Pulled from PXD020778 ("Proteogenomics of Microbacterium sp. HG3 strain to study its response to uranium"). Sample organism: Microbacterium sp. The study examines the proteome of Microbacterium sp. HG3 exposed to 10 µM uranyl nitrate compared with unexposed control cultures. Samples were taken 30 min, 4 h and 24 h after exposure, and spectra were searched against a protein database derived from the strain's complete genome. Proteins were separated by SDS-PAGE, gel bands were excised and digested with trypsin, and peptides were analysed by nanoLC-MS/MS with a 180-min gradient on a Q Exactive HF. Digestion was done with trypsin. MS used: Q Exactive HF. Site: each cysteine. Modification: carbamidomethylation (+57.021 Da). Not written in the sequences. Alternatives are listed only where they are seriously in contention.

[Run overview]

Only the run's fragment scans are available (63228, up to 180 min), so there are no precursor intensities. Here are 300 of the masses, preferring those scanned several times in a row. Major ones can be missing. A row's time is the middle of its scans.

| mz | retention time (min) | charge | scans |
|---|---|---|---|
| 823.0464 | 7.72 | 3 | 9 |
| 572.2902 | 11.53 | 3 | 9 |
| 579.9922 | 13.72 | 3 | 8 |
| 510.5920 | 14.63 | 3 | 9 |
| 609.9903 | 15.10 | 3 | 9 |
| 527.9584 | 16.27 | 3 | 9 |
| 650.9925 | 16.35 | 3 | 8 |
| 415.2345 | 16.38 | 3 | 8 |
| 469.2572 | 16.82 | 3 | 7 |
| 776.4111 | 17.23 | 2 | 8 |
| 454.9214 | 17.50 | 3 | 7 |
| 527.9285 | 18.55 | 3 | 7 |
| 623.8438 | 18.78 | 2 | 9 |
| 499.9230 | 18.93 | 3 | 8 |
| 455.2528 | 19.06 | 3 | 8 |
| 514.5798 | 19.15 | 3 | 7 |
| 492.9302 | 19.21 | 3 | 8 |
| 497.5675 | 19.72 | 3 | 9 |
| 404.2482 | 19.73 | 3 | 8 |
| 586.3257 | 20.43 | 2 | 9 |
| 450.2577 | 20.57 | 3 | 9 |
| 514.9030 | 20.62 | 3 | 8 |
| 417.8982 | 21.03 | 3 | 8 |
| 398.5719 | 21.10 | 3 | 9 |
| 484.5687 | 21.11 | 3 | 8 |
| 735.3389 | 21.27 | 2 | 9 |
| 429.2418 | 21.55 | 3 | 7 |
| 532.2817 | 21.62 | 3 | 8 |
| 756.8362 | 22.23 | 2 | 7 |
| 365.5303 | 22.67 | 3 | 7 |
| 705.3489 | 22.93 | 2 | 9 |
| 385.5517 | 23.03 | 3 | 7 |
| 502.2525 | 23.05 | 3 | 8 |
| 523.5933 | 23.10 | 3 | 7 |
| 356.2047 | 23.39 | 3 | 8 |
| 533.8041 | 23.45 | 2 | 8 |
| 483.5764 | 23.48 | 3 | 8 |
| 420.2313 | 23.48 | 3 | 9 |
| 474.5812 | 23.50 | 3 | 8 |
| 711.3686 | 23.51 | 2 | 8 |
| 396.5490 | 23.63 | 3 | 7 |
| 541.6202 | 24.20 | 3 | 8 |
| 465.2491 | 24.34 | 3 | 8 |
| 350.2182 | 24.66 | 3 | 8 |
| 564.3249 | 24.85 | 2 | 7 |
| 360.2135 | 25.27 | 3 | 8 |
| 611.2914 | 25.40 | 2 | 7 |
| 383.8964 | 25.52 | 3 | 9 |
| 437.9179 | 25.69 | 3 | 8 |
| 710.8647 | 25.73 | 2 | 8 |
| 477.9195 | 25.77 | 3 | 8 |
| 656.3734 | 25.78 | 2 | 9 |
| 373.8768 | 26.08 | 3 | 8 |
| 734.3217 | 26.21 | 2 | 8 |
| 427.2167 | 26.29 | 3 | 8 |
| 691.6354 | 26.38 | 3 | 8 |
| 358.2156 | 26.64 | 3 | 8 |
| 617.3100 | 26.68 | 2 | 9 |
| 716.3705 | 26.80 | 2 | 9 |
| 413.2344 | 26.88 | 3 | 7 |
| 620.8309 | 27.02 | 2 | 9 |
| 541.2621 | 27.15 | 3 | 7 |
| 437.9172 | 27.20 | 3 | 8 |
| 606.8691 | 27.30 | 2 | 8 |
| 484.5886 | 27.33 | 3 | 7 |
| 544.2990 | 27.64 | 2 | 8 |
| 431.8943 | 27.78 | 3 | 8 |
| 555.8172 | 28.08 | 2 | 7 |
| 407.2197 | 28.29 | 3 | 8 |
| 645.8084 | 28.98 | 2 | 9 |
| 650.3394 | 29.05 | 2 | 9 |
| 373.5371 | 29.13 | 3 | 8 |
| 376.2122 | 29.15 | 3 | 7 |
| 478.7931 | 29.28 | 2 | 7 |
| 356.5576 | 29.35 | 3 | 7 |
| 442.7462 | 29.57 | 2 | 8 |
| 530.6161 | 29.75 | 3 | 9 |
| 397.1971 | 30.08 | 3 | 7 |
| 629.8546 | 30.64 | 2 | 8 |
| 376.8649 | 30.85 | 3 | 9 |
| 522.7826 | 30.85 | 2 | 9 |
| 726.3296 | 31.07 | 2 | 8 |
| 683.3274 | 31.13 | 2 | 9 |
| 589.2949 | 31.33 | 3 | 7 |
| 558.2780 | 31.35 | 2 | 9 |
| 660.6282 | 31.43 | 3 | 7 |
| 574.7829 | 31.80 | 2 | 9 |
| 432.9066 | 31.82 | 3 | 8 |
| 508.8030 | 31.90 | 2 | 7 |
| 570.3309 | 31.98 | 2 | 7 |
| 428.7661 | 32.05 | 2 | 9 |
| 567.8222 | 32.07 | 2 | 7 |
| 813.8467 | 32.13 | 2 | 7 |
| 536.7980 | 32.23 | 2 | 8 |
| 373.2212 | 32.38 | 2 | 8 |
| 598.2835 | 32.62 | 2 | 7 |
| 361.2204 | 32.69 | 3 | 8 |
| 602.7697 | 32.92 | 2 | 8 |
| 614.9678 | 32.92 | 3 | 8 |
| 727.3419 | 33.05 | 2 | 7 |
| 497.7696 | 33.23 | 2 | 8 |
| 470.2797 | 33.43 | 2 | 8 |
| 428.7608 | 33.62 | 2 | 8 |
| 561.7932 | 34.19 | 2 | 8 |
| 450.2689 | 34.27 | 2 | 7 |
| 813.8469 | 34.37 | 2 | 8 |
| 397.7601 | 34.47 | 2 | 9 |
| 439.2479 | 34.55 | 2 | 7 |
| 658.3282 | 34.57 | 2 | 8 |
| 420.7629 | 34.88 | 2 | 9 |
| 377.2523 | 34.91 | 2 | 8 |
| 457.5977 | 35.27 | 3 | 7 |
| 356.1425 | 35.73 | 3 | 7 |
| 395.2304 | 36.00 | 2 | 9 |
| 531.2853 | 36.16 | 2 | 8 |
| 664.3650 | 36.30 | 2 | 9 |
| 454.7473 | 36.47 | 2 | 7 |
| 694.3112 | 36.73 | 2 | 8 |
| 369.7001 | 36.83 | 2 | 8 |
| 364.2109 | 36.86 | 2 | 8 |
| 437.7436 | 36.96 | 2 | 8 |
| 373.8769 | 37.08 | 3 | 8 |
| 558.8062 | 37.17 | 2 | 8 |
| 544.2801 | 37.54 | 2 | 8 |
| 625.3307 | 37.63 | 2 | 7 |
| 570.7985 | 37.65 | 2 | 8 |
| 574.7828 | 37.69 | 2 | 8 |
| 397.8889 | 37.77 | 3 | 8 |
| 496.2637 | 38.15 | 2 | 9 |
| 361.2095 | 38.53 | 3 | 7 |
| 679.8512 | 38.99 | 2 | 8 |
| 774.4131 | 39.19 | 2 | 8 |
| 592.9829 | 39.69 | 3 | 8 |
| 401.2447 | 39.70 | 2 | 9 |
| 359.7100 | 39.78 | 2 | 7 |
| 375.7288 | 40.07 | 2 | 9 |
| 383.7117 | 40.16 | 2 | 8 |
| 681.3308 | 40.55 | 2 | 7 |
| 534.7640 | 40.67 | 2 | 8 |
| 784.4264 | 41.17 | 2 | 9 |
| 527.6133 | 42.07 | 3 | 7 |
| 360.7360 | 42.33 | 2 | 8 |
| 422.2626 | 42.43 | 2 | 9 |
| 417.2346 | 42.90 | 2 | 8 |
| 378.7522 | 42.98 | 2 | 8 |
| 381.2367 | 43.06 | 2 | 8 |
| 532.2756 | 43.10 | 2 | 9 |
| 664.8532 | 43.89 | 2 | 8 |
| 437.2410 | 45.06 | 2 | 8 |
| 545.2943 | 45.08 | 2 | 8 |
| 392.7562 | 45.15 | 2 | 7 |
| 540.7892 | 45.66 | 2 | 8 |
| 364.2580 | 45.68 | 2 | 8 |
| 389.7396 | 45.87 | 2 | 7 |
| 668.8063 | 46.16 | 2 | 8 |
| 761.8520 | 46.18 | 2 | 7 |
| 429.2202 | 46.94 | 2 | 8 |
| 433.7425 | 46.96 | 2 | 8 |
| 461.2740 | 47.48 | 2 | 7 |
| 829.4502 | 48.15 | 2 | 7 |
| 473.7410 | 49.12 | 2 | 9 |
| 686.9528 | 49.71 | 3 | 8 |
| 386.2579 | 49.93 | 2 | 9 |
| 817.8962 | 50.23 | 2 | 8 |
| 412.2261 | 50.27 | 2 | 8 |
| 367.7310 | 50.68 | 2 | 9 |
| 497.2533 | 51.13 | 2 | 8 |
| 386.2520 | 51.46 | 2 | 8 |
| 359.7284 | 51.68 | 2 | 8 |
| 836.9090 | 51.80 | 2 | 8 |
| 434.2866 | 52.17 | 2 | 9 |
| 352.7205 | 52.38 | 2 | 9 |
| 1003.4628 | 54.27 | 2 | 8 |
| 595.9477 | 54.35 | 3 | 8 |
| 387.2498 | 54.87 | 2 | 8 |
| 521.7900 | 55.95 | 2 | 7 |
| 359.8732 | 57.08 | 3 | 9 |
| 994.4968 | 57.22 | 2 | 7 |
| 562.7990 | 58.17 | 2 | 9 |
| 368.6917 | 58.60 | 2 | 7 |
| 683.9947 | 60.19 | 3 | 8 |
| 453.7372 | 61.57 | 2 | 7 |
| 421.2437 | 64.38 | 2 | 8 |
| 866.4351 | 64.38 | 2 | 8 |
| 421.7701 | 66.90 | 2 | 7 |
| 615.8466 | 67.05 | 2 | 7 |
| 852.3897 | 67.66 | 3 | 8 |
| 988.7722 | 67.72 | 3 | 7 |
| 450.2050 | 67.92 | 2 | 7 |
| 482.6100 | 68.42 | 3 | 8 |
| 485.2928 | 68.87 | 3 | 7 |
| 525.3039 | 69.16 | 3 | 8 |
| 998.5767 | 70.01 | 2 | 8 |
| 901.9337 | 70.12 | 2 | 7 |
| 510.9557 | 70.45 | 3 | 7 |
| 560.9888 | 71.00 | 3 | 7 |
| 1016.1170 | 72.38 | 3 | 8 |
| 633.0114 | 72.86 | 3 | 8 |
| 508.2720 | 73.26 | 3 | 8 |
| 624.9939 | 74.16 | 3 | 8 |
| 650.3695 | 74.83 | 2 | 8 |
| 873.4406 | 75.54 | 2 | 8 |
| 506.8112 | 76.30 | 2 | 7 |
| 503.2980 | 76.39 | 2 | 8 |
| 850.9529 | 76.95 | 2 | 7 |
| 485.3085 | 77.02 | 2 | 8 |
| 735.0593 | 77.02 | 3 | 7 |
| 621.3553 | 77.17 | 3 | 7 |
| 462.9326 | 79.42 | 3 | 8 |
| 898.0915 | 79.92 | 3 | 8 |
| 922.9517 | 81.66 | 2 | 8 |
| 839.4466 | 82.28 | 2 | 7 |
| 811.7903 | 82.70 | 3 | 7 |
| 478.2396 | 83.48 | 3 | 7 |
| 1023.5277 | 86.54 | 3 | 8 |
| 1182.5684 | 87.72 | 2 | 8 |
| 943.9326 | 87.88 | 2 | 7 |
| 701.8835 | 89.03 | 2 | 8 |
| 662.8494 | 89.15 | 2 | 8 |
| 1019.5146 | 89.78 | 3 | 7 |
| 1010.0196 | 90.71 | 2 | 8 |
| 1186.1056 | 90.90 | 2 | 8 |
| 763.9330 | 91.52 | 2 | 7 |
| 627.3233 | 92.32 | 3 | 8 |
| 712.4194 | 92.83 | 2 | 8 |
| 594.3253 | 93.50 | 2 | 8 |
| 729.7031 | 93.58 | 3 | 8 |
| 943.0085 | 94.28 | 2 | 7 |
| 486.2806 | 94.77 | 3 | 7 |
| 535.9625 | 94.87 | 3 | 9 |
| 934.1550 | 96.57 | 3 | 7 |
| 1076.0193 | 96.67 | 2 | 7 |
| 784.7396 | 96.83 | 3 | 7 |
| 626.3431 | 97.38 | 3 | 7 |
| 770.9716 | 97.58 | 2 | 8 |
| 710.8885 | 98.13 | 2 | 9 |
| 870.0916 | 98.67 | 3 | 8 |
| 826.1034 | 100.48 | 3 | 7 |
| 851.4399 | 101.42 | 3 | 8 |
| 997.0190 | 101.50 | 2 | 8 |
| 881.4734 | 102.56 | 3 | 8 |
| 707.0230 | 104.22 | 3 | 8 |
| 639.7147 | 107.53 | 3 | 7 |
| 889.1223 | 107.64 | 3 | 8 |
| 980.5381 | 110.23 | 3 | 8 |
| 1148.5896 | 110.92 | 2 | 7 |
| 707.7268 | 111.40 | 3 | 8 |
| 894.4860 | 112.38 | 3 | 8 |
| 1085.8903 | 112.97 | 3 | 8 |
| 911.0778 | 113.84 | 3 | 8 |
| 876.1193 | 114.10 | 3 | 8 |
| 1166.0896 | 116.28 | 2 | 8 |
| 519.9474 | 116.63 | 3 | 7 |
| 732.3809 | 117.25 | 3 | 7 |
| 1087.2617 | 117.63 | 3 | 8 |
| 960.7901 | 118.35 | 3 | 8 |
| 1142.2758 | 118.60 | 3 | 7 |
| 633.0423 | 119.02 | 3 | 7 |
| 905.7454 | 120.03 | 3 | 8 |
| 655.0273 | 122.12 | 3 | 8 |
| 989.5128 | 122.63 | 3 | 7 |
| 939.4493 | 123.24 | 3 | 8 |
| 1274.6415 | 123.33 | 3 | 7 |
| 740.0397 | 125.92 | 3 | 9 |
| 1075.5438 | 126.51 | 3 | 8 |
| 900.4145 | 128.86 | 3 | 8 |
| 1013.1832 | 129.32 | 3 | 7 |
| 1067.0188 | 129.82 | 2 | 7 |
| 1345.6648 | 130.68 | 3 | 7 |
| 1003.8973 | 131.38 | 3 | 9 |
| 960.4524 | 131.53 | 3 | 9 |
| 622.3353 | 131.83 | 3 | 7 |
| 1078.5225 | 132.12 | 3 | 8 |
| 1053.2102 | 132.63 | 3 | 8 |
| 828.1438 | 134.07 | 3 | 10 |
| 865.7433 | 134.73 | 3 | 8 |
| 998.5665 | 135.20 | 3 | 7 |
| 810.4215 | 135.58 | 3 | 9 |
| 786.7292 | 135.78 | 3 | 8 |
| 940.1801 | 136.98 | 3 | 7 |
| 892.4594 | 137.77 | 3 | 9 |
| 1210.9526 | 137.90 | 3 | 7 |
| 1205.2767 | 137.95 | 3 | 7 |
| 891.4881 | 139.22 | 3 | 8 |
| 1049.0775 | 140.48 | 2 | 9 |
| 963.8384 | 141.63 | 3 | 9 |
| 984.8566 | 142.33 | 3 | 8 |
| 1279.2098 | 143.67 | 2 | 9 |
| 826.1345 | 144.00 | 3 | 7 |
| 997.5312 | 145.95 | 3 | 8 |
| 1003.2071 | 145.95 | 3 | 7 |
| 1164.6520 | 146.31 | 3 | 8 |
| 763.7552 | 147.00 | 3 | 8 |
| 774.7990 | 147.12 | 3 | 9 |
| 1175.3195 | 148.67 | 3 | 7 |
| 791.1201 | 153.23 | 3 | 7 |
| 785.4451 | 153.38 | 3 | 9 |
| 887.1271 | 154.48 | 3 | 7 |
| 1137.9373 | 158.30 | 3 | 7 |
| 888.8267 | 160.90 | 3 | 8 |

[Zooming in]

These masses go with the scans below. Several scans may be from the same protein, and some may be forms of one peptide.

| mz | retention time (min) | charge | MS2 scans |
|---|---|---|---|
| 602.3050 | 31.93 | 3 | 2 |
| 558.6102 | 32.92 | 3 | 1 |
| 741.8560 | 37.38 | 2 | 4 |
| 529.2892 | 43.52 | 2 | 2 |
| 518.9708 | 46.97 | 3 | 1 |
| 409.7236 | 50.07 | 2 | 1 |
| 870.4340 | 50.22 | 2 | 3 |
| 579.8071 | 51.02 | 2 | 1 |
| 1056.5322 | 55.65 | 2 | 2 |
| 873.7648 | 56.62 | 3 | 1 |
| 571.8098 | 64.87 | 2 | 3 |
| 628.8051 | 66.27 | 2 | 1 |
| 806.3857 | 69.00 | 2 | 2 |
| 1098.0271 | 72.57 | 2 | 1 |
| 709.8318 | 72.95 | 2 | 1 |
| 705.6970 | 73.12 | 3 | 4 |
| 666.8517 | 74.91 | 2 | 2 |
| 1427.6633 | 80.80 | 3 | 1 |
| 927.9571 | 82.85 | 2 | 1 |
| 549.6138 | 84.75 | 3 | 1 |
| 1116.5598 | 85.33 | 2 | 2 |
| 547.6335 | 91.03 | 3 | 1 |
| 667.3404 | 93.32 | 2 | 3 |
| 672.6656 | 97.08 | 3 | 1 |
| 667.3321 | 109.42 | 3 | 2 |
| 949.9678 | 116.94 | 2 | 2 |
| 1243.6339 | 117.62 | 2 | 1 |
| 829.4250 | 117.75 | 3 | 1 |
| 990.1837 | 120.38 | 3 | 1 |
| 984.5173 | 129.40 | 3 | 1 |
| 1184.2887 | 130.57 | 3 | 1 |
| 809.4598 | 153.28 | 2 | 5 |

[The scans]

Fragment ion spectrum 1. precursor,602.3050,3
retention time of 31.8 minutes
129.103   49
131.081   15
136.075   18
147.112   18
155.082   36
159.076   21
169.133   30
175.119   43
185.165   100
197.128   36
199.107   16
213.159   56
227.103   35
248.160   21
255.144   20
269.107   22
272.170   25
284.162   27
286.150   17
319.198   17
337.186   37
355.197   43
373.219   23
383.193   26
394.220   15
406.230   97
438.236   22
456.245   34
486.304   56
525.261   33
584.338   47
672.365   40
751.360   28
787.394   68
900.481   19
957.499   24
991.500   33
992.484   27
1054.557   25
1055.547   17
Peptide matches:
1. KQHMPEPGLDADLTPR: secure, 99%
Fragment annotation:
175.12  y1
272.17  y2
373.22  y3
486.30  y4
672.37  y6
787.39  y7
900.48  y8
957.50  y9
1054.56  y10
394.22  b3
525.26  b4
751.36  b6
255.14  y2-NH3
383.19  internal PGLD

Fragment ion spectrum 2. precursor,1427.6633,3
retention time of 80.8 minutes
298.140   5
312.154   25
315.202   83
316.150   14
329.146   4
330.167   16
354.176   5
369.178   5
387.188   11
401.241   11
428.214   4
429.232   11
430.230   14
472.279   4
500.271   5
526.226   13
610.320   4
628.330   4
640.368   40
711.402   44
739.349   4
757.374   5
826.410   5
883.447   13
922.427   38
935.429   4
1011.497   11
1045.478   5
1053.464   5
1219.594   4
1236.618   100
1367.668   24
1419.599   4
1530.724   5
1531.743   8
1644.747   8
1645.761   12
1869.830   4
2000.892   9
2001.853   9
Peptide matches:
1. LSEVAQESSNPWNNAGTGHAALCELNYMPQQGDAPLDPAK: probable, 90%
From: Probable malate:quinone oxidoreductase (mqo, A0A4Y4B1B1, Microbacterium maritypicum)
Fragment annotation:
315.20  y3
430.23  y4
640.37  y6
711.40  y7
883.45  y9
1236.62  y12
1367.67  y13
1530.72  y14
330.17  b3
429.23  b4
500.27  b5
628.33  b6
757.37  b7
1045.48  b10
1869.83  b35^2
1219.59  y12-NH3
935.43  y17-NH3^2
312.15  b3-H2O
610.32  b6-H2O
401.24  a4
472.28  a5
298.14  internal SEV-H2O
316.15  internal SEV
329.15  internal AQE
354.18  internal PQQ
387.19  internal SEVA
428.21  internal EVAQ
526.23  internal PQQGD

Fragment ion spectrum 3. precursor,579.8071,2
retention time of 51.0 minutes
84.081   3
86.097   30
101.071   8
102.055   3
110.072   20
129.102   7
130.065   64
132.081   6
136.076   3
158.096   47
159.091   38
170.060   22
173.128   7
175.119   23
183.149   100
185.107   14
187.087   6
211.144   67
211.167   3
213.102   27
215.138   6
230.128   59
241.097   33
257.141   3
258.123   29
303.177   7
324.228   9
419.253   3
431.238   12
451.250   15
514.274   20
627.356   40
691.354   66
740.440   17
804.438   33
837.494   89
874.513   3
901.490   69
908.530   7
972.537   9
Peptide matches:
1. WAPLLM[+15.9949]QQR: secure, 99%
From: Probable malate:quinone oxidoreductase (mqo, A0A4Y4B1B1, Microbacterium maritypicum)
Fragment annotation:
175.12  y1
303.18  y2
431.24  y3
691.35  y5
804.44  y6
901.49  y7
451.25  y7^2
972.54  y8
258.12  b2
514.27  y4-CH4SO
627.36  y5-CH4SO
740.44  y6-CH4SO
837.49  y7-CH4SO
419.25  y7-CH4SO^2
908.53  y8-CH4SO
230.13  a2
324.23  internal PLL
86.10  immonium L/I
101.07  immonium Q
159.09  immonium W

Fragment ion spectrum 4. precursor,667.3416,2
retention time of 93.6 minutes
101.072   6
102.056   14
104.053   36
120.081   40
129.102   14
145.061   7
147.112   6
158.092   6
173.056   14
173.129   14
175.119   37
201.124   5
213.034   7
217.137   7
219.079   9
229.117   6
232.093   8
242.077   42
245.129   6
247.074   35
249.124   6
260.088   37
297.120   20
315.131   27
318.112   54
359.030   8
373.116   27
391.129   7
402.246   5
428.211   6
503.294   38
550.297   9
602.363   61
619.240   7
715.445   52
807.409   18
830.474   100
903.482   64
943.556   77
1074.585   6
Peptide matches:
1. N[+0.9840]GSMLDIVTQVR: secure, 98%
From: Probable malate:quinone oxidoreductase (mqo, A0A4Y4B1B1, Microbacterium maritypicum)
Fragment annotation:
175.12  y1
402.25  y3
503.29  y4
602.36  y5
715.45  y6
830.47  y7
943.56  y8
173.06  b2
260.09  b3
391.13  b4
619.24  b6
158.09  y1-NH3
242.08  b3-H2O
373.12  b4-H2O
145.06  a2
232.09  a3
173.13  internal VT-CO
201.12  internal VT
219.08  internal SM
229.12  internal LD
101.07  immonium Q
104.05  immonium M

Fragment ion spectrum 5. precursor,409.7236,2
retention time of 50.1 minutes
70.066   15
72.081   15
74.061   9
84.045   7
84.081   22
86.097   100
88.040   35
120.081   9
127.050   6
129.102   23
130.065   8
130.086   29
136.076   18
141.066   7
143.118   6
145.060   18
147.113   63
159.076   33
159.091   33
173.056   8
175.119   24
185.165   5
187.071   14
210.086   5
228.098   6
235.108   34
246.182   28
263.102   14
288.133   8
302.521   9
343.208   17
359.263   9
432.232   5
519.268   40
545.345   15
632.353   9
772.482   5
Peptide matches:
1. DGTWLVK: secure, 98%
From: Probable malate:quinone oxidoreductase (mqo, A0A4Y4B1B1, Microbacterium maritypicum)
Fragment annotation:
147.11  y1
246.18  y2
359.26  y3
545.35  y4
173.06  b2
129.10  y1-H2O
130.09  y1-NH3
343.21  y6-H2O^2
88.04  a1
145.06  a2
141.07  internal GT-H2O
159.08  internal GT
288.13  internal TW
72.08  immonium V
74.06  immonium T
84.08  immonium K-NH3
86.10  immonium L/I
159.09  immonium W

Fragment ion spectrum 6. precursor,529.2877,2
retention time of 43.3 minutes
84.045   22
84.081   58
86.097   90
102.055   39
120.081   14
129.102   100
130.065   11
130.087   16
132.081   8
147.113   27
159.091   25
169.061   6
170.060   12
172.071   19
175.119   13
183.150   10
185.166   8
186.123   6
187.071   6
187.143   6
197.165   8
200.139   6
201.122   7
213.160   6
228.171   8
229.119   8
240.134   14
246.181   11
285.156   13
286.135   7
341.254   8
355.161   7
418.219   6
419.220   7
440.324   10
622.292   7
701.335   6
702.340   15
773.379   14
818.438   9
Peptide matches:
1. [-17.0265]-QKDGTWLVK: secure, 99%
From: Probable malate:quinone oxidoreductase (mqo, A0A4Y4B1B1, Microbacterium maritypicum)
Fragment annotation:
147.11  y1
246.18  y2
818.44  y7
240.13  b2
355.16  b3
129.10  y1-H2O
130.09  y1-NH3
228.17  y2-H2O
341.25  y3-H2O
84.05  a1
84.08  immonium K-NH3
86.10  immonium L/I
159.09  immonium W

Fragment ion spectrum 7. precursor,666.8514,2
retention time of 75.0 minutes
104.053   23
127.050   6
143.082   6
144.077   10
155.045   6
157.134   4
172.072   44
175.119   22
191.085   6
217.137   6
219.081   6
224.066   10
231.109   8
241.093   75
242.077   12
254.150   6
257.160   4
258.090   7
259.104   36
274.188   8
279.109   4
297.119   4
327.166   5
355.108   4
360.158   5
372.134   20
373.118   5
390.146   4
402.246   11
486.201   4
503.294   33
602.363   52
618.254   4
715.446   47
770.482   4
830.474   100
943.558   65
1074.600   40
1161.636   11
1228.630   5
Against scan 4, the neutral mass is about 0.98 Da lighter. Shared peaks include scan 4's y1, y3, y4, y5, y6, y7 and y8. Moved by the same mass: that scan's b2 to 172.07, b3 to 259.10, b4 to 390.15, b6 to 618.25.
Peptide matches:
1. NGSMLDIVTQVR: secure, 99%
From: Probable malate:quinone oxidoreductase (mqo, A0A4Y4B1B1, Microbacterium maritypicum)
Fragment annotation:
175.12  y1
274.19  y2
402.25  y3
503.29  y4
602.36  y5
715.45  y6
830.47  y7
943.56  y8
1074.60  y9
1161.64  y10
172.07  b2
259.10  b3
390.15  b4
618.25  b6
257.16  y2-NH3
155.05  b2-NH3
241.09  b3-H2O
242.08  b3-NH3
372.13  b4-H2O
373.12  b4-NH3
486.20  b5-NH3
144.08  a2
231.11  a3
191.09  internal SM-CO
219.08  internal SM
360.16  internal MLD
104.05  immonium M

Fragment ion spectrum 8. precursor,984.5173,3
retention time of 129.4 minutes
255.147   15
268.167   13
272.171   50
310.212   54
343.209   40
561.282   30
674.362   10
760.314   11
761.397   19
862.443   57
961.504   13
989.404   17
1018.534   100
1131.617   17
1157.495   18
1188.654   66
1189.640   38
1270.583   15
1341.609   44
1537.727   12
Peptide matches:
1. SVGVCGEAGGDPALAPVLIGLGVTSLSMAPR: secure, 99%
Fragment annotation:
272.17  y2
343.21  y3
561.28  y5
674.36  y6
761.40  y7
862.44  y8
961.50  y9
1018.53  y10
1131.62  y11
1188.65  y12
989.40  b11
1157.50  b13
1270.58  b14
1341.61  b15
1537.73  b17
255.15  y2-NH3
268.17  internal APV
310.21  internal PVL

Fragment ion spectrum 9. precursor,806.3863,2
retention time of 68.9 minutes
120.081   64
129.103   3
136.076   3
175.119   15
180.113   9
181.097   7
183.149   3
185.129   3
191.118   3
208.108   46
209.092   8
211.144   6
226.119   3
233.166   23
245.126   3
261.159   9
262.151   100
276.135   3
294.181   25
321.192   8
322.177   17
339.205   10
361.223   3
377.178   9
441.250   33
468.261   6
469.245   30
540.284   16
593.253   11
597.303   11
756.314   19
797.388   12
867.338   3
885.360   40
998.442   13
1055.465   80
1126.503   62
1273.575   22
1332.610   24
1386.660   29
Peptide matches:
1. QPLFAGIEYSEDSR: secure, 99%
From: Probable malate:quinone oxidoreductase (mqo, A0A4Y4B1B1, Microbacterium maritypicum)
Fragment annotation:
175.12  y1
262.15  y2
377.18  y3
593.25  y5
756.31  y6
885.36  y7
998.44  y8
1055.47  y9
1126.50  y10
1273.58  y11
1386.66  y12
226.12  b2
339.21  b3
245.13  y2-NH3
208.11  b2-H2O
209.09  b2-NH3
321.19  b3-H2O
322.18  b3-NH3
468.26  b4-H2O
469.25  b4-NH3
540.28  b5-NH3
597.30  b6-NH3
1332.61  b12-H2O
797.39  p-H2O^2
183.15  internal PL-CO
211.14  internal PL
233.17  internal LF-CO
261.16  internal LF
276.14  internal FAG
120.08  immonium F
136.08  immonium Y

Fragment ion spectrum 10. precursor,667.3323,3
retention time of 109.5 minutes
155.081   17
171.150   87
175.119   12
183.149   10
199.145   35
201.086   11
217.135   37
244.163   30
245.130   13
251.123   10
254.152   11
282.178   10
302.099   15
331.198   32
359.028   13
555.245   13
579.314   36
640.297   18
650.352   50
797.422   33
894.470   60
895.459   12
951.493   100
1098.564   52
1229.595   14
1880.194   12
Peptide matches:
1. VVDGEASLMFGPFATFSPK: secure, 99%
From: Probable malate:quinone oxidoreductase (mqo, A0A4Y4B1B1, Microbacterium maritypicum)
Fragment annotation:
244.16  y2
331.20  y3
579.31  y5
650.35  y6
797.42  y7
894.47  y8
951.49  y9
1098.56  y10
1229.60  y11
199.15  b2
640.30  b7-H2O
171.15  a2
155.08  internal GP
201.09  internal EA
217.14  internal LM-CO
245.13  internal LM
302.10  internal DGE

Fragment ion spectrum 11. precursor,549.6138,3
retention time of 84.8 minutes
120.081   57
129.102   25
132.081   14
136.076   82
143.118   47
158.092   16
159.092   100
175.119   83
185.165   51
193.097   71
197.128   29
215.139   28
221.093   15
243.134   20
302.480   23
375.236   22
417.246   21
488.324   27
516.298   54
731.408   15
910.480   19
Peptide matches:
1. ELEWMVQNELVTR: probable, 90%
Fragment annotation:
175.12  y1
375.24  y3
488.32  y4
731.41  y6
243.13  b2
158.09  y1-NH3
215.14  a2
159.09  immonium W

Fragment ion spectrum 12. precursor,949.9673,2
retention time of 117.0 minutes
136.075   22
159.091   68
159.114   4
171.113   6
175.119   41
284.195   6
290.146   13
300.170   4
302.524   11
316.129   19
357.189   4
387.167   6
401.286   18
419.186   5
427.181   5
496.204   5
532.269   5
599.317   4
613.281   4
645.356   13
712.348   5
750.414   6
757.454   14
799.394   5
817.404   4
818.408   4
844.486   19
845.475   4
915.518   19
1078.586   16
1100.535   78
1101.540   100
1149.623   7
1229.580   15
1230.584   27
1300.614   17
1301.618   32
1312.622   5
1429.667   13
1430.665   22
Peptide matches:
1. LGLWEAEPWGDILEDR: secure, 99%
Fragment annotation:
175.12  y1
290.15  y2
419.19  y3
532.27  y4
645.36  y5
817.40  y7
1100.54  y9
1229.58  y10
1300.61  y11
1429.67  y12
171.11  b2
284.20  b3
599.32  b5
799.39  b7
300.17  internal LW
316.13  internal WE
357.19  internal GLW
387.17  internal WEA
427.18  internal EAEP
159.09  immonium W
818.41  y7 isotope
1101.54  y9 isotope
1430.67  y12 isotope

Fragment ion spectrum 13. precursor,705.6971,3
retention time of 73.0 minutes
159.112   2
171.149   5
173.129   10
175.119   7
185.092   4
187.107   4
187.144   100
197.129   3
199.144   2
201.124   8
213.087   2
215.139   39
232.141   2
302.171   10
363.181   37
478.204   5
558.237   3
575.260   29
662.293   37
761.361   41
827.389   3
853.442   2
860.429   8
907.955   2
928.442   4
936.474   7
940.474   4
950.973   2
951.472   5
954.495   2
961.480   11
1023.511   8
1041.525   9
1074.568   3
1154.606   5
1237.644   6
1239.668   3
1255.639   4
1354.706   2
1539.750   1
Peptide matches:
1. TLSPEDREILTVVSPDMGR: secure, 99%
Fragment annotation:
175.12  y1
232.14  y2
363.18  y3
478.20  y4
575.26  y5
662.29  y6
761.36  y7
860.43  y8
961.48  y9
1074.57  y10
950.97  y17^2
215.14  b2
302.17  b3
928.44  b8
1041.53  b9
1154.61  b10
558.24  y5-NH3
197.13  b2-H2O
1023.51  b9-H2O
1237.64  b11-H2O
187.14  a2
159.11  internal VS-CO
171.15  internal VV-CO
173.13  internal LS-CO
185.09  internal SP
187.11  internal VS
199.14  internal VV
201.12  internal LS
213.09  internal PD

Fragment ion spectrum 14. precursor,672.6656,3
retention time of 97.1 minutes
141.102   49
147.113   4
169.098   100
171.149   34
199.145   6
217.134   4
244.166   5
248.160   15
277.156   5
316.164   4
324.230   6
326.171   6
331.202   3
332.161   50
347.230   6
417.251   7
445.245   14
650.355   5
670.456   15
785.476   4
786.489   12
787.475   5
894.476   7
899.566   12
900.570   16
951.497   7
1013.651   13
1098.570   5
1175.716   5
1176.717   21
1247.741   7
Compared with scan 10, this peptide measures about 16.00 Da heavier. Recurring here: scan 10's b2, y2, y3, y6, y8, y9 and y10.
Peptide matches:
1. VVDGEASLM[+15.9949]FGPFATFSPK: probable, 90%
From: Probable malate:quinone oxidoreductase (mqo, A0A4Y4B1B1, Microbacterium maritypicum)
Fragment annotation:
147.11  y1
244.17  y2
331.20  y3
650.36  y6
894.48  y8
951.50  y9
1098.57  y10
199.15  b2
171.15  a2

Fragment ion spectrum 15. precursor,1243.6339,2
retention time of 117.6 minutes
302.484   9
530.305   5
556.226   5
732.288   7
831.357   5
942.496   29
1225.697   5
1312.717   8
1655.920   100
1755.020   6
Peptide matches:
1. AGEDEVMVPFVSAIVPTVDVQAGR: probable, 90%
Fragment annotation:
530.31  y5
942.50  y9
1225.70  y12
1312.72  y13
1655.92  y16
732.29  b7
831.36  b8

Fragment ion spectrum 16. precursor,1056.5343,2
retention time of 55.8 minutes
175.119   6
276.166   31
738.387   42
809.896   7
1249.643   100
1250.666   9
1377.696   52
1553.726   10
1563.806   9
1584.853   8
Peptide matches:
1. VYSQASVGAPPMSVPHLDTR: probable, 90%
From: Probable malate:quinone oxidoreductase (mqo, A0A4Y4B1B1, Microbacterium maritypicum)
Fragment annotation:
175.12  y1
276.17  y2
738.39  y6
1249.64  y11
1377.70  y13
1563.81  y15

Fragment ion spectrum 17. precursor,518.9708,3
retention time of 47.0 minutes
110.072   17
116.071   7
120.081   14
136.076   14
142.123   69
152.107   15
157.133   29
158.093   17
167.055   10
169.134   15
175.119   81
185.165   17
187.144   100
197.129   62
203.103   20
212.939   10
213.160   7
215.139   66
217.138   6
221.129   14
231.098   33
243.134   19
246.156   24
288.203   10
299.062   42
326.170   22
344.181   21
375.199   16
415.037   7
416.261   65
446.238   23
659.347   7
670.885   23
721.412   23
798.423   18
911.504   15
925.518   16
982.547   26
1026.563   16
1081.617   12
Peptide matches:
1. ITELVAIRQDQLR: secure, 99%
Fragment annotation:
175.12  y1
288.20  y2
416.26  y3
659.35  y5
670.89  y11^2
721.41  y12^2
215.14  b2
344.18  b3
158.09  y1-NH3
798.42  y6-NH3
911.50  y7-NH3
982.55  y8-NH3
1081.62  y9-NH3
197.13  b2-H2O
326.17  b3-H2O
187.14  a2
185.17  internal LV-CO
203.10  internal TE-CO
213.16  internal LV
231.10  internal TE
243.13  internal EL

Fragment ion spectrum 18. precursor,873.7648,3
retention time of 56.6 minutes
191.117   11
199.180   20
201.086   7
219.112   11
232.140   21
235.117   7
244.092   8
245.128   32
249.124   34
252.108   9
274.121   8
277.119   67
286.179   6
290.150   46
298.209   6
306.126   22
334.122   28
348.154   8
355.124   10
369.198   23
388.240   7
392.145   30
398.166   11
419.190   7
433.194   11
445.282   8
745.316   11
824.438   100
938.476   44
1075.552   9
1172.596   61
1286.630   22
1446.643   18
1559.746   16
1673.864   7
Peptide matches:
1. AAFEDGATAILLCNPHNPTGTVHGR: probable, 90%
Fragment annotation:
232.14  y2
369.20  y3
824.44  y8
938.48  y9
1075.55  y10
1172.60  y11
1286.63  y12
1446.64  y13
1559.75  y14
290.15  b3
419.19  b4
745.32  b8-H2O
191.12  internal AF-CO
219.11  internal AF
235.12  internal PH
244.09  internal DGA
249.12  internal FE-CO
252.11  internal HN
274.12  internal LC
277.12  internal FE
298.21  internal AIL
348.15  internal AFE
392.15  internal FED

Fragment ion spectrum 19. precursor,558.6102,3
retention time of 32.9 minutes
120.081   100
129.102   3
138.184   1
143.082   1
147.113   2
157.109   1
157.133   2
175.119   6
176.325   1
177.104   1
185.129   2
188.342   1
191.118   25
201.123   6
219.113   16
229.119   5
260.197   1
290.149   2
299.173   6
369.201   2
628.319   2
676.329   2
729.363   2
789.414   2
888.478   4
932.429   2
Peptide matches:
1. FAAADDRWLSTAHGR: probable, 90%
Fragment annotation:
175.12  y1
369.20  y3
628.32  y6
219.11  b2
290.15  b3
157.11  y1-H2O
191.12  a2
143.08  internal AA
201.12  internal LS
120.08  immonium F

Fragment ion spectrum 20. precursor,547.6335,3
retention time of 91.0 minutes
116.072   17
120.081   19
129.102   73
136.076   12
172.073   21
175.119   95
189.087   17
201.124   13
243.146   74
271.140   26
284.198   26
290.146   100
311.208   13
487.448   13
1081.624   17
Peptide matches:
1. GGGVLGLIWNIRDDR: probable, 90%
Fragment annotation:
175.12  y1
290.15  y2
172.07  b3
271.14  b4
243.15  a4
284.20  internal LGL

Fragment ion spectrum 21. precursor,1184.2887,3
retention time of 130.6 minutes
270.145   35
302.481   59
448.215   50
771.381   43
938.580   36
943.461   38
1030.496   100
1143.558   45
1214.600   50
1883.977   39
Peptide matches:
1. SSLKPLQAIACVTAGAVLEGEQLALSTASHVGTDR: uncertain, 60%
Fragment annotation:
448.22  y4
771.38  y7
943.46  y9
1030.50  y10
1143.56  y11
1214.60  y12
1883.98  y18
938.58  b9
270.15  b3-H2O

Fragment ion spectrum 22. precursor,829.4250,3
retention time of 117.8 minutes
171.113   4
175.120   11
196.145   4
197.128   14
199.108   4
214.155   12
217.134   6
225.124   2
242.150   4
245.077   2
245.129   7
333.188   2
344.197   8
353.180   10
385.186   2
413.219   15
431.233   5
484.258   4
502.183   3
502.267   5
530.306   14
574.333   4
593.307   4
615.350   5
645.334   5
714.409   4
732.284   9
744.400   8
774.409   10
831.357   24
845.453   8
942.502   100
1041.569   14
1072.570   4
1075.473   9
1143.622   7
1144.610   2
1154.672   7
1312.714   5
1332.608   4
Same neutral mass as scan 15, in a different charge state and at about the same time. Shared peaks include that scan's b7, b8, y5, y9 and y13.
Peptide matches:
1. AGEDEVMVPFVSAIVPTVDVQAGR: secure, 99%
Fragment annotation:
175.12  y1
431.23  y4
530.31  y5
645.33  y6
744.40  y7
845.45  y8
942.50  y9
1041.57  y10
1154.67  y11
1312.71  y13
502.18  b5
732.28  b7
831.36  b8
1075.47  b10
1332.61  b13
171.11  internal PT-CO
197.13  internal VP
199.11  internal PT
217.13  internal PF-CO
245.08  internal ED
245.13  internal PF
344.20  internal VPF
502.27  internal PFVSA
615.35  internal PFVSAI

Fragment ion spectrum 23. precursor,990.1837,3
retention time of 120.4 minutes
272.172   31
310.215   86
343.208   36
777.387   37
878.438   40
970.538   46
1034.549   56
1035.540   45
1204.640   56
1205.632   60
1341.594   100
Peptide matches:
1. SVGVCGEAGGDPALAPVLIGLGVTSLSM[+15.9949]APR via the M+1 peak: uncertain, 60%
Fragment annotation:
272.17  y2
343.21  y3
777.39  y7
878.44  y8
1034.55  y10
1204.64  y12
1341.59  b15

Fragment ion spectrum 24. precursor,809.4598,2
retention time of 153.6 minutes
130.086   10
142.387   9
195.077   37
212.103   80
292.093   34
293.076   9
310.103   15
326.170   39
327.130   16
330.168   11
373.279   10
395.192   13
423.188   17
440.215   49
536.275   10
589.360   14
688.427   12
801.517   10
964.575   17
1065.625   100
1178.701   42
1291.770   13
Peptide matches:
1. NPDLITYLVSELLK: secure, 99%
From: Probable malate:quinone oxidoreductase (mqo, A0A4Y4B1B1, Microbacterium maritypicum)
Fragment annotation:
373.28  y3
589.36  y5
688.43  y6
801.52  y7
964.58  y8
1065.63  y9
1178.70  y10
1291.77  y11
212.10  b2
327.13  b3
440.22  b4
130.09  y1-NH3
195.08  b2-NH3
310.10  b3-NH3
423.19  b4-NH3
536.28  b5-NH3
326.17  internal PDL
330.17  internal SEL

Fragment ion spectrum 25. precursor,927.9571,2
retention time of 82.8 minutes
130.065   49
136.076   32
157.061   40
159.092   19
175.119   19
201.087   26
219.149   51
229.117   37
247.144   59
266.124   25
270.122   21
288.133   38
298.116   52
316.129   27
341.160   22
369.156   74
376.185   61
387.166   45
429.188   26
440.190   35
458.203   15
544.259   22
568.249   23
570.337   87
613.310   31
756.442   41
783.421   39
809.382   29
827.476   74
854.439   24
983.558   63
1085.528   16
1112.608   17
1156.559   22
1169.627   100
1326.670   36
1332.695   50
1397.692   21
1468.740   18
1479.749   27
Peptide matches:
1. EWAAAGLALYHQPEAEV: secure, 99%
Fragment annotation:
544.26  y5
809.38  y7
1085.53  y9
1156.56  y10
1326.67  y12
1397.69  y13
1468.74  y14
316.13  b2
387.17  b3
458.20  b4
229.12  y2-H2O
854.44  y16-H2O^2
298.12  b2-H2O
369.16  b3-H2O
440.19  b4-H2O
568.25  b6-H2O
288.13  a2
429.19  internal YHQ
136.08  immonium Y
159.09  immonium W
Probably mixed in: FVEFYGEGVASVPLANR, charge 2, m/z 927.97; its peaks: y1 175.12, b2 247.14, b3 376.19, y5 570.34, y8 827.48, y10 983.56, y11 1112.61, y12 1169.63, y13 1332.70, y14 1479.75

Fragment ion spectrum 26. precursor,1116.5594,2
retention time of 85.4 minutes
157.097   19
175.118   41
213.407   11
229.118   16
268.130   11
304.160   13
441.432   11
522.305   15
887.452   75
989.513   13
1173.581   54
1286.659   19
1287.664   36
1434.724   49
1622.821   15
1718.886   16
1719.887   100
Peptide matches:
1. GVLDEPSTFINATPHMTFVR: probable, 90%
From: a variant or close relative of Probable malate:quinone oxidoreductase (mqo, A0A4Y4B1B1, Microbacterium maritypicum)
Fragment annotation:
175.12  y1
522.31  y4
887.45  y7
1286.66  y11
1718.89  y15
157.10  b2
1173.58  b11
229.12  internal LD

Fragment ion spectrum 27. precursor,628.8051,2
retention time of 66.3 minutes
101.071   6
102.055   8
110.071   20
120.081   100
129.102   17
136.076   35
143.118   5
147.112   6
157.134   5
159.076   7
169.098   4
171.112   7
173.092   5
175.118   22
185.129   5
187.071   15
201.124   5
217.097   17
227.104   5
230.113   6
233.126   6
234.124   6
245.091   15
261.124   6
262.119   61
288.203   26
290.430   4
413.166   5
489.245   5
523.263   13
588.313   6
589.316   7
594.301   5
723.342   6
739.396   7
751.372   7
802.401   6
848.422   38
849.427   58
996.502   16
Peptide matches:
1. FNFPYVEQGR: secure, 99%
From: Dienelactone hydrolase (F6W70_05565, A0AAD3ZZB7, Microbacterium maritypicum)
Fragment annotation:
175.12  y1
489.25  y4
588.31  y5
751.37  y6
848.42  y7
262.12  b2
245.09  b2-NH3
234.12  a2
233.13  internal PY-CO
261.12  internal PY
101.07  immonium Q
102.06  immonium E
120.08  immonium F
136.08  immonium Y

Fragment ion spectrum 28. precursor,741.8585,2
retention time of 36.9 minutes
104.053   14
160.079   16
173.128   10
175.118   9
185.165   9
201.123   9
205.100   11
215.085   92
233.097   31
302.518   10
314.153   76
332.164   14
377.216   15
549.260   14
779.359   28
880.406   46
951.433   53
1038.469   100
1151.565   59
Peptide matches:
1. MTVLSATTEGDTTR: secure, 99%
Fragment annotation:
175.12  y1
377.22  y3
549.26  y5
779.36  y7
880.41  y8
951.43  y9
1038.47  y10
1151.57  y11
233.10  b2
332.16  b3
215.09  b2-H2O
314.15  b3-H2O
205.10  a2
173.13  internal TV-CO
201.12  internal TV
104.05  immonium M

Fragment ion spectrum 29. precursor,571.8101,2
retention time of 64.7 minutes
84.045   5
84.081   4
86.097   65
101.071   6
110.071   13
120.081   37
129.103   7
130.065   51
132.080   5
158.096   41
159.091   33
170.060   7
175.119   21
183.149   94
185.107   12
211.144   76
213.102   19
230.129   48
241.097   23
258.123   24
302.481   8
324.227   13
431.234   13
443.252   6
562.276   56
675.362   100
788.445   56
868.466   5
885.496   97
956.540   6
Against scan 3, the neutral mass is about 15.99 Da lighter. Recurring here: that scan's b2, y1 and y3. Moved by the same mass, divided by the ion's charge: scan 3's y5 to 675.36, y6 to 788.45, y7 to 885.50, y7^2 to 443.25, y8 to 956.54.
Peptide matches:
1. WAPLLMQQR: secure, 99%
From: Probable malate:quinone oxidoreductase (mqo, A0A4Y4B1B1, Microbacterium maritypicum)
Fragment annotation:
175.12  y1
431.23  y3
562.28  y4
675.36  y5
788.45  y6
885.50  y7
443.25  y7^2
956.54  y8
258.12  b2
868.47  y7-NH3
230.13  a2
183.15  internal PL-CO
211.14  internal PL
324.23  internal PLL
84.05  immonium Q-NH3
86.10  immonium L/I
101.07  immonium Q
159.09  immonium W

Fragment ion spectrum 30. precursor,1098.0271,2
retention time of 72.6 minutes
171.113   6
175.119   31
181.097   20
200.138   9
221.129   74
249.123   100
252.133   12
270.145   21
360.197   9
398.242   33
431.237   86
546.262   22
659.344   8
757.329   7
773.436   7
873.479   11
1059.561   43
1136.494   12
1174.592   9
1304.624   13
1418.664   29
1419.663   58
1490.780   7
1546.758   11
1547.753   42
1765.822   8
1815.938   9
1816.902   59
Peptide matches:
1. TFMPTAKDEDWTLIDAGQR: secure, 99%
From: Probable malate:quinone oxidoreductase (mqo, A0A4Y4B1B1, Microbacterium maritypicum)
Fragment annotation:
175.12  y1
360.20  y3
431.24  y4
546.26  y5
659.34  y6
873.48  y8
1059.56  y9
1174.59  y10
1418.66  y12
1546.76  y13
249.12  b2
1136.49  b10
221.13  a2
200.14  internal AK
252.13  internal PTA-H2O
270.15  internal PTA
398.24  internal PTAK

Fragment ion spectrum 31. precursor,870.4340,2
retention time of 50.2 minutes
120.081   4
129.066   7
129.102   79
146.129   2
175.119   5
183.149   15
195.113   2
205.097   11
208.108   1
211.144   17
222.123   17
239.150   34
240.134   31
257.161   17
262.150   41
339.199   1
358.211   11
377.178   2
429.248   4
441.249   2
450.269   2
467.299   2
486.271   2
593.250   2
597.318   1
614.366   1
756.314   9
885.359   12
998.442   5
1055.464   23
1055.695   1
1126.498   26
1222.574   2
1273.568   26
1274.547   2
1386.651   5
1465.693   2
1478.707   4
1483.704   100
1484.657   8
Relative to scan 9, the neutral mass is about 128.10 Da heavier. Recurring here: scan 9's y5, y6, y7, y8, y9, y10, y11 and y12. Shifted by that mass: scan 9's b3 to 467.30 (b4 here).
Peptide matches:
1. KQPLFAGIEYSEDSR: secure, 99%
From: Probable malate:quinone oxidoreductase (mqo, A0A4Y4B1B1, Microbacterium maritypicum)
Fragment annotation:
175.12  y1
262.15  y2
377.18  y3
593.25  y5
756.31  y6
885.36  y7
998.44  y8
1055.46  y9
1126.50  y10
1273.57  y11
1386.65  y12
1483.70  y13
257.16  b2
467.30  b4
614.37  b5
1478.71  b13
1465.69  y13-H2O
239.15  b2-H2O
240.13  b2-NH3
450.27  b4-NH3
129.07  internal AG
183.15  internal PL-CO
211.14  internal PL
339.20  internal QPL
358.21  internal PLF
429.25  internal PLFA
486.27  internal QPLF
120.08  immonium F

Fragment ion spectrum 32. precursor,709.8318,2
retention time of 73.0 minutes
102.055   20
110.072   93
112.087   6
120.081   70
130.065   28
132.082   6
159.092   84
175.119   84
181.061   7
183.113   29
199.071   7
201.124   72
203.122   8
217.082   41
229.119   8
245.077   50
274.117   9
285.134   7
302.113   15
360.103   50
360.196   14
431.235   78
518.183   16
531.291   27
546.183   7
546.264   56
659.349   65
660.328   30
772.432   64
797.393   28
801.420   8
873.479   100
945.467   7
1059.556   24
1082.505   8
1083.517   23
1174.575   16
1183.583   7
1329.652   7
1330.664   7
Relative to scan 30, this peptide measures about 776.39 Da lighter. The peaks in common include scan 30's y1, y3, y4, y5, y6, y8, y9 and y10. Moved by the same mass: that scan's b10 to 360.10 (b3 here).
Peptide matches:
1. DEDWTLIDAGQR: secure, 99%
From: Probable malate:quinone oxidoreductase (mqo, A0A4Y4B1B1, Microbacterium maritypicum)
Fragment annotation:
175.12  y1
360.20  y3
431.24  y4
546.26  y5
659.35  y6
772.43  y7
873.48  y8
1059.56  y9
1174.58  y10
245.08  b2
360.10  b3
546.18  b4
217.08  a2
201.12  internal ID-CO
229.12  internal ID
274.12  internal DW-CO
302.11  internal DW
102.06  immonium E
112.09  immonium R-NH3
159.09  immonium W

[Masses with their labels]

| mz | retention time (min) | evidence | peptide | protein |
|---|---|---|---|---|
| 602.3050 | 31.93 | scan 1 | KQHMPEPGLDADLTPR | - |
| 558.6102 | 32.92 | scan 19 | FAAADDRWLSTAHGR | - |
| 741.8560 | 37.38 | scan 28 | MTVLSATTEGDTTR | - |
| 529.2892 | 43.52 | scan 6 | [-17.0265]-QKDGTWLVK | mqo |
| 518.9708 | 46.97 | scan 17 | ITELVAIRQDQLR | - |
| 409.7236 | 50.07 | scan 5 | DGTWLVK | mqo |
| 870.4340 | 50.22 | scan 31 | KQPLFAGIEYSEDSR | mqo |
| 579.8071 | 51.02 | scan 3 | WAPLLM[+15.9949]QQR | mqo |
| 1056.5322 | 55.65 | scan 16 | VYSQASVGAPPMSVPHLDTR | mqo |
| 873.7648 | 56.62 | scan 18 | AAFEDGATAILLCNPHNPTGTVHGR | - |
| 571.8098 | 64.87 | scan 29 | WAPLLMQQR | mqo |
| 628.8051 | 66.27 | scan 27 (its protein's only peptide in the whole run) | FNFPYVEQGR | Dienelactone hydrolase (A0AAD3ZZB7) (rests on one peptide) |
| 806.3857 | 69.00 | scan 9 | QPLFAGIEYSEDSR | mqo |
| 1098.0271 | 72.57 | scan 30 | TFMPTAKDEDWTLIDAGQR | mqo |
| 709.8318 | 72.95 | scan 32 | DEDWTLIDAGQR | mqo |
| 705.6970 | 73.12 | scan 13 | TLSPEDREILTVVSPDMGR | - |
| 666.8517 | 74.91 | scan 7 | NGSMLDIVTQVR | mqo |
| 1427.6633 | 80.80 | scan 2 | LSEVAQESSNPWNNAGTGHAALCELNYMPQQGDAPLDPAK | mqo |
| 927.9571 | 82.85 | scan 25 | EWAAAGLALYHQPEAEV | - |
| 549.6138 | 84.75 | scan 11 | ELEWMVQNELVTR | - |
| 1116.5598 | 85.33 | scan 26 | GVLDEPSTFINATPHMTFVR | a variant or close relative of mqo |
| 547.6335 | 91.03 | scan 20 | GGGVLGLIWNIRDDR | - |
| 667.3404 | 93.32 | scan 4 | N[+0.9840]GSMLDIVTQVR | mqo |
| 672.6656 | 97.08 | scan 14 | VVDGEASLM[+15.9949]FGPFATFSPK | mqo |
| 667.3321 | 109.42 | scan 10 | VVDGEASLMFGPFATFSPK | mqo |
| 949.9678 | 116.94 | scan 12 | LGLWEAEPWGDILEDR | - |
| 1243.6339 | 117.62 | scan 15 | AGEDEVMVPFVSAIVPTVDVQAGR | - |
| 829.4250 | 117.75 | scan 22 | AGEDEVMVPFVSAIVPTVDVQAGR | - |
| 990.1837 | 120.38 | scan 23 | SVGVCGEAGGDPALAPVLIGLGVTSLSM[+15.9949]APR via the M+1 peak (uncertain) | - |
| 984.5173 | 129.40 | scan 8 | SVGVCGEAGGDPALAPVLIGLGVTSLSMAPR | - |
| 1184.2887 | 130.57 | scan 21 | SSLKPLQAIACVTAGAVLEGEQLALSTASHVGTDR (uncertain) | - |
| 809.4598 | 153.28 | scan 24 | NPDLITYLVSELLK | mqo |

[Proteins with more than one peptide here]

- Scans 2, 3, 4, 5, 6, 7, 9, 10, 14, 16, 24, 26, 29, 30, 31 and 32: 13 peptides of Probable malate:quinone oxidoreductase (mqo, A0A4Y4B1B1, Microbacterium maritypicum) or of its close relatives.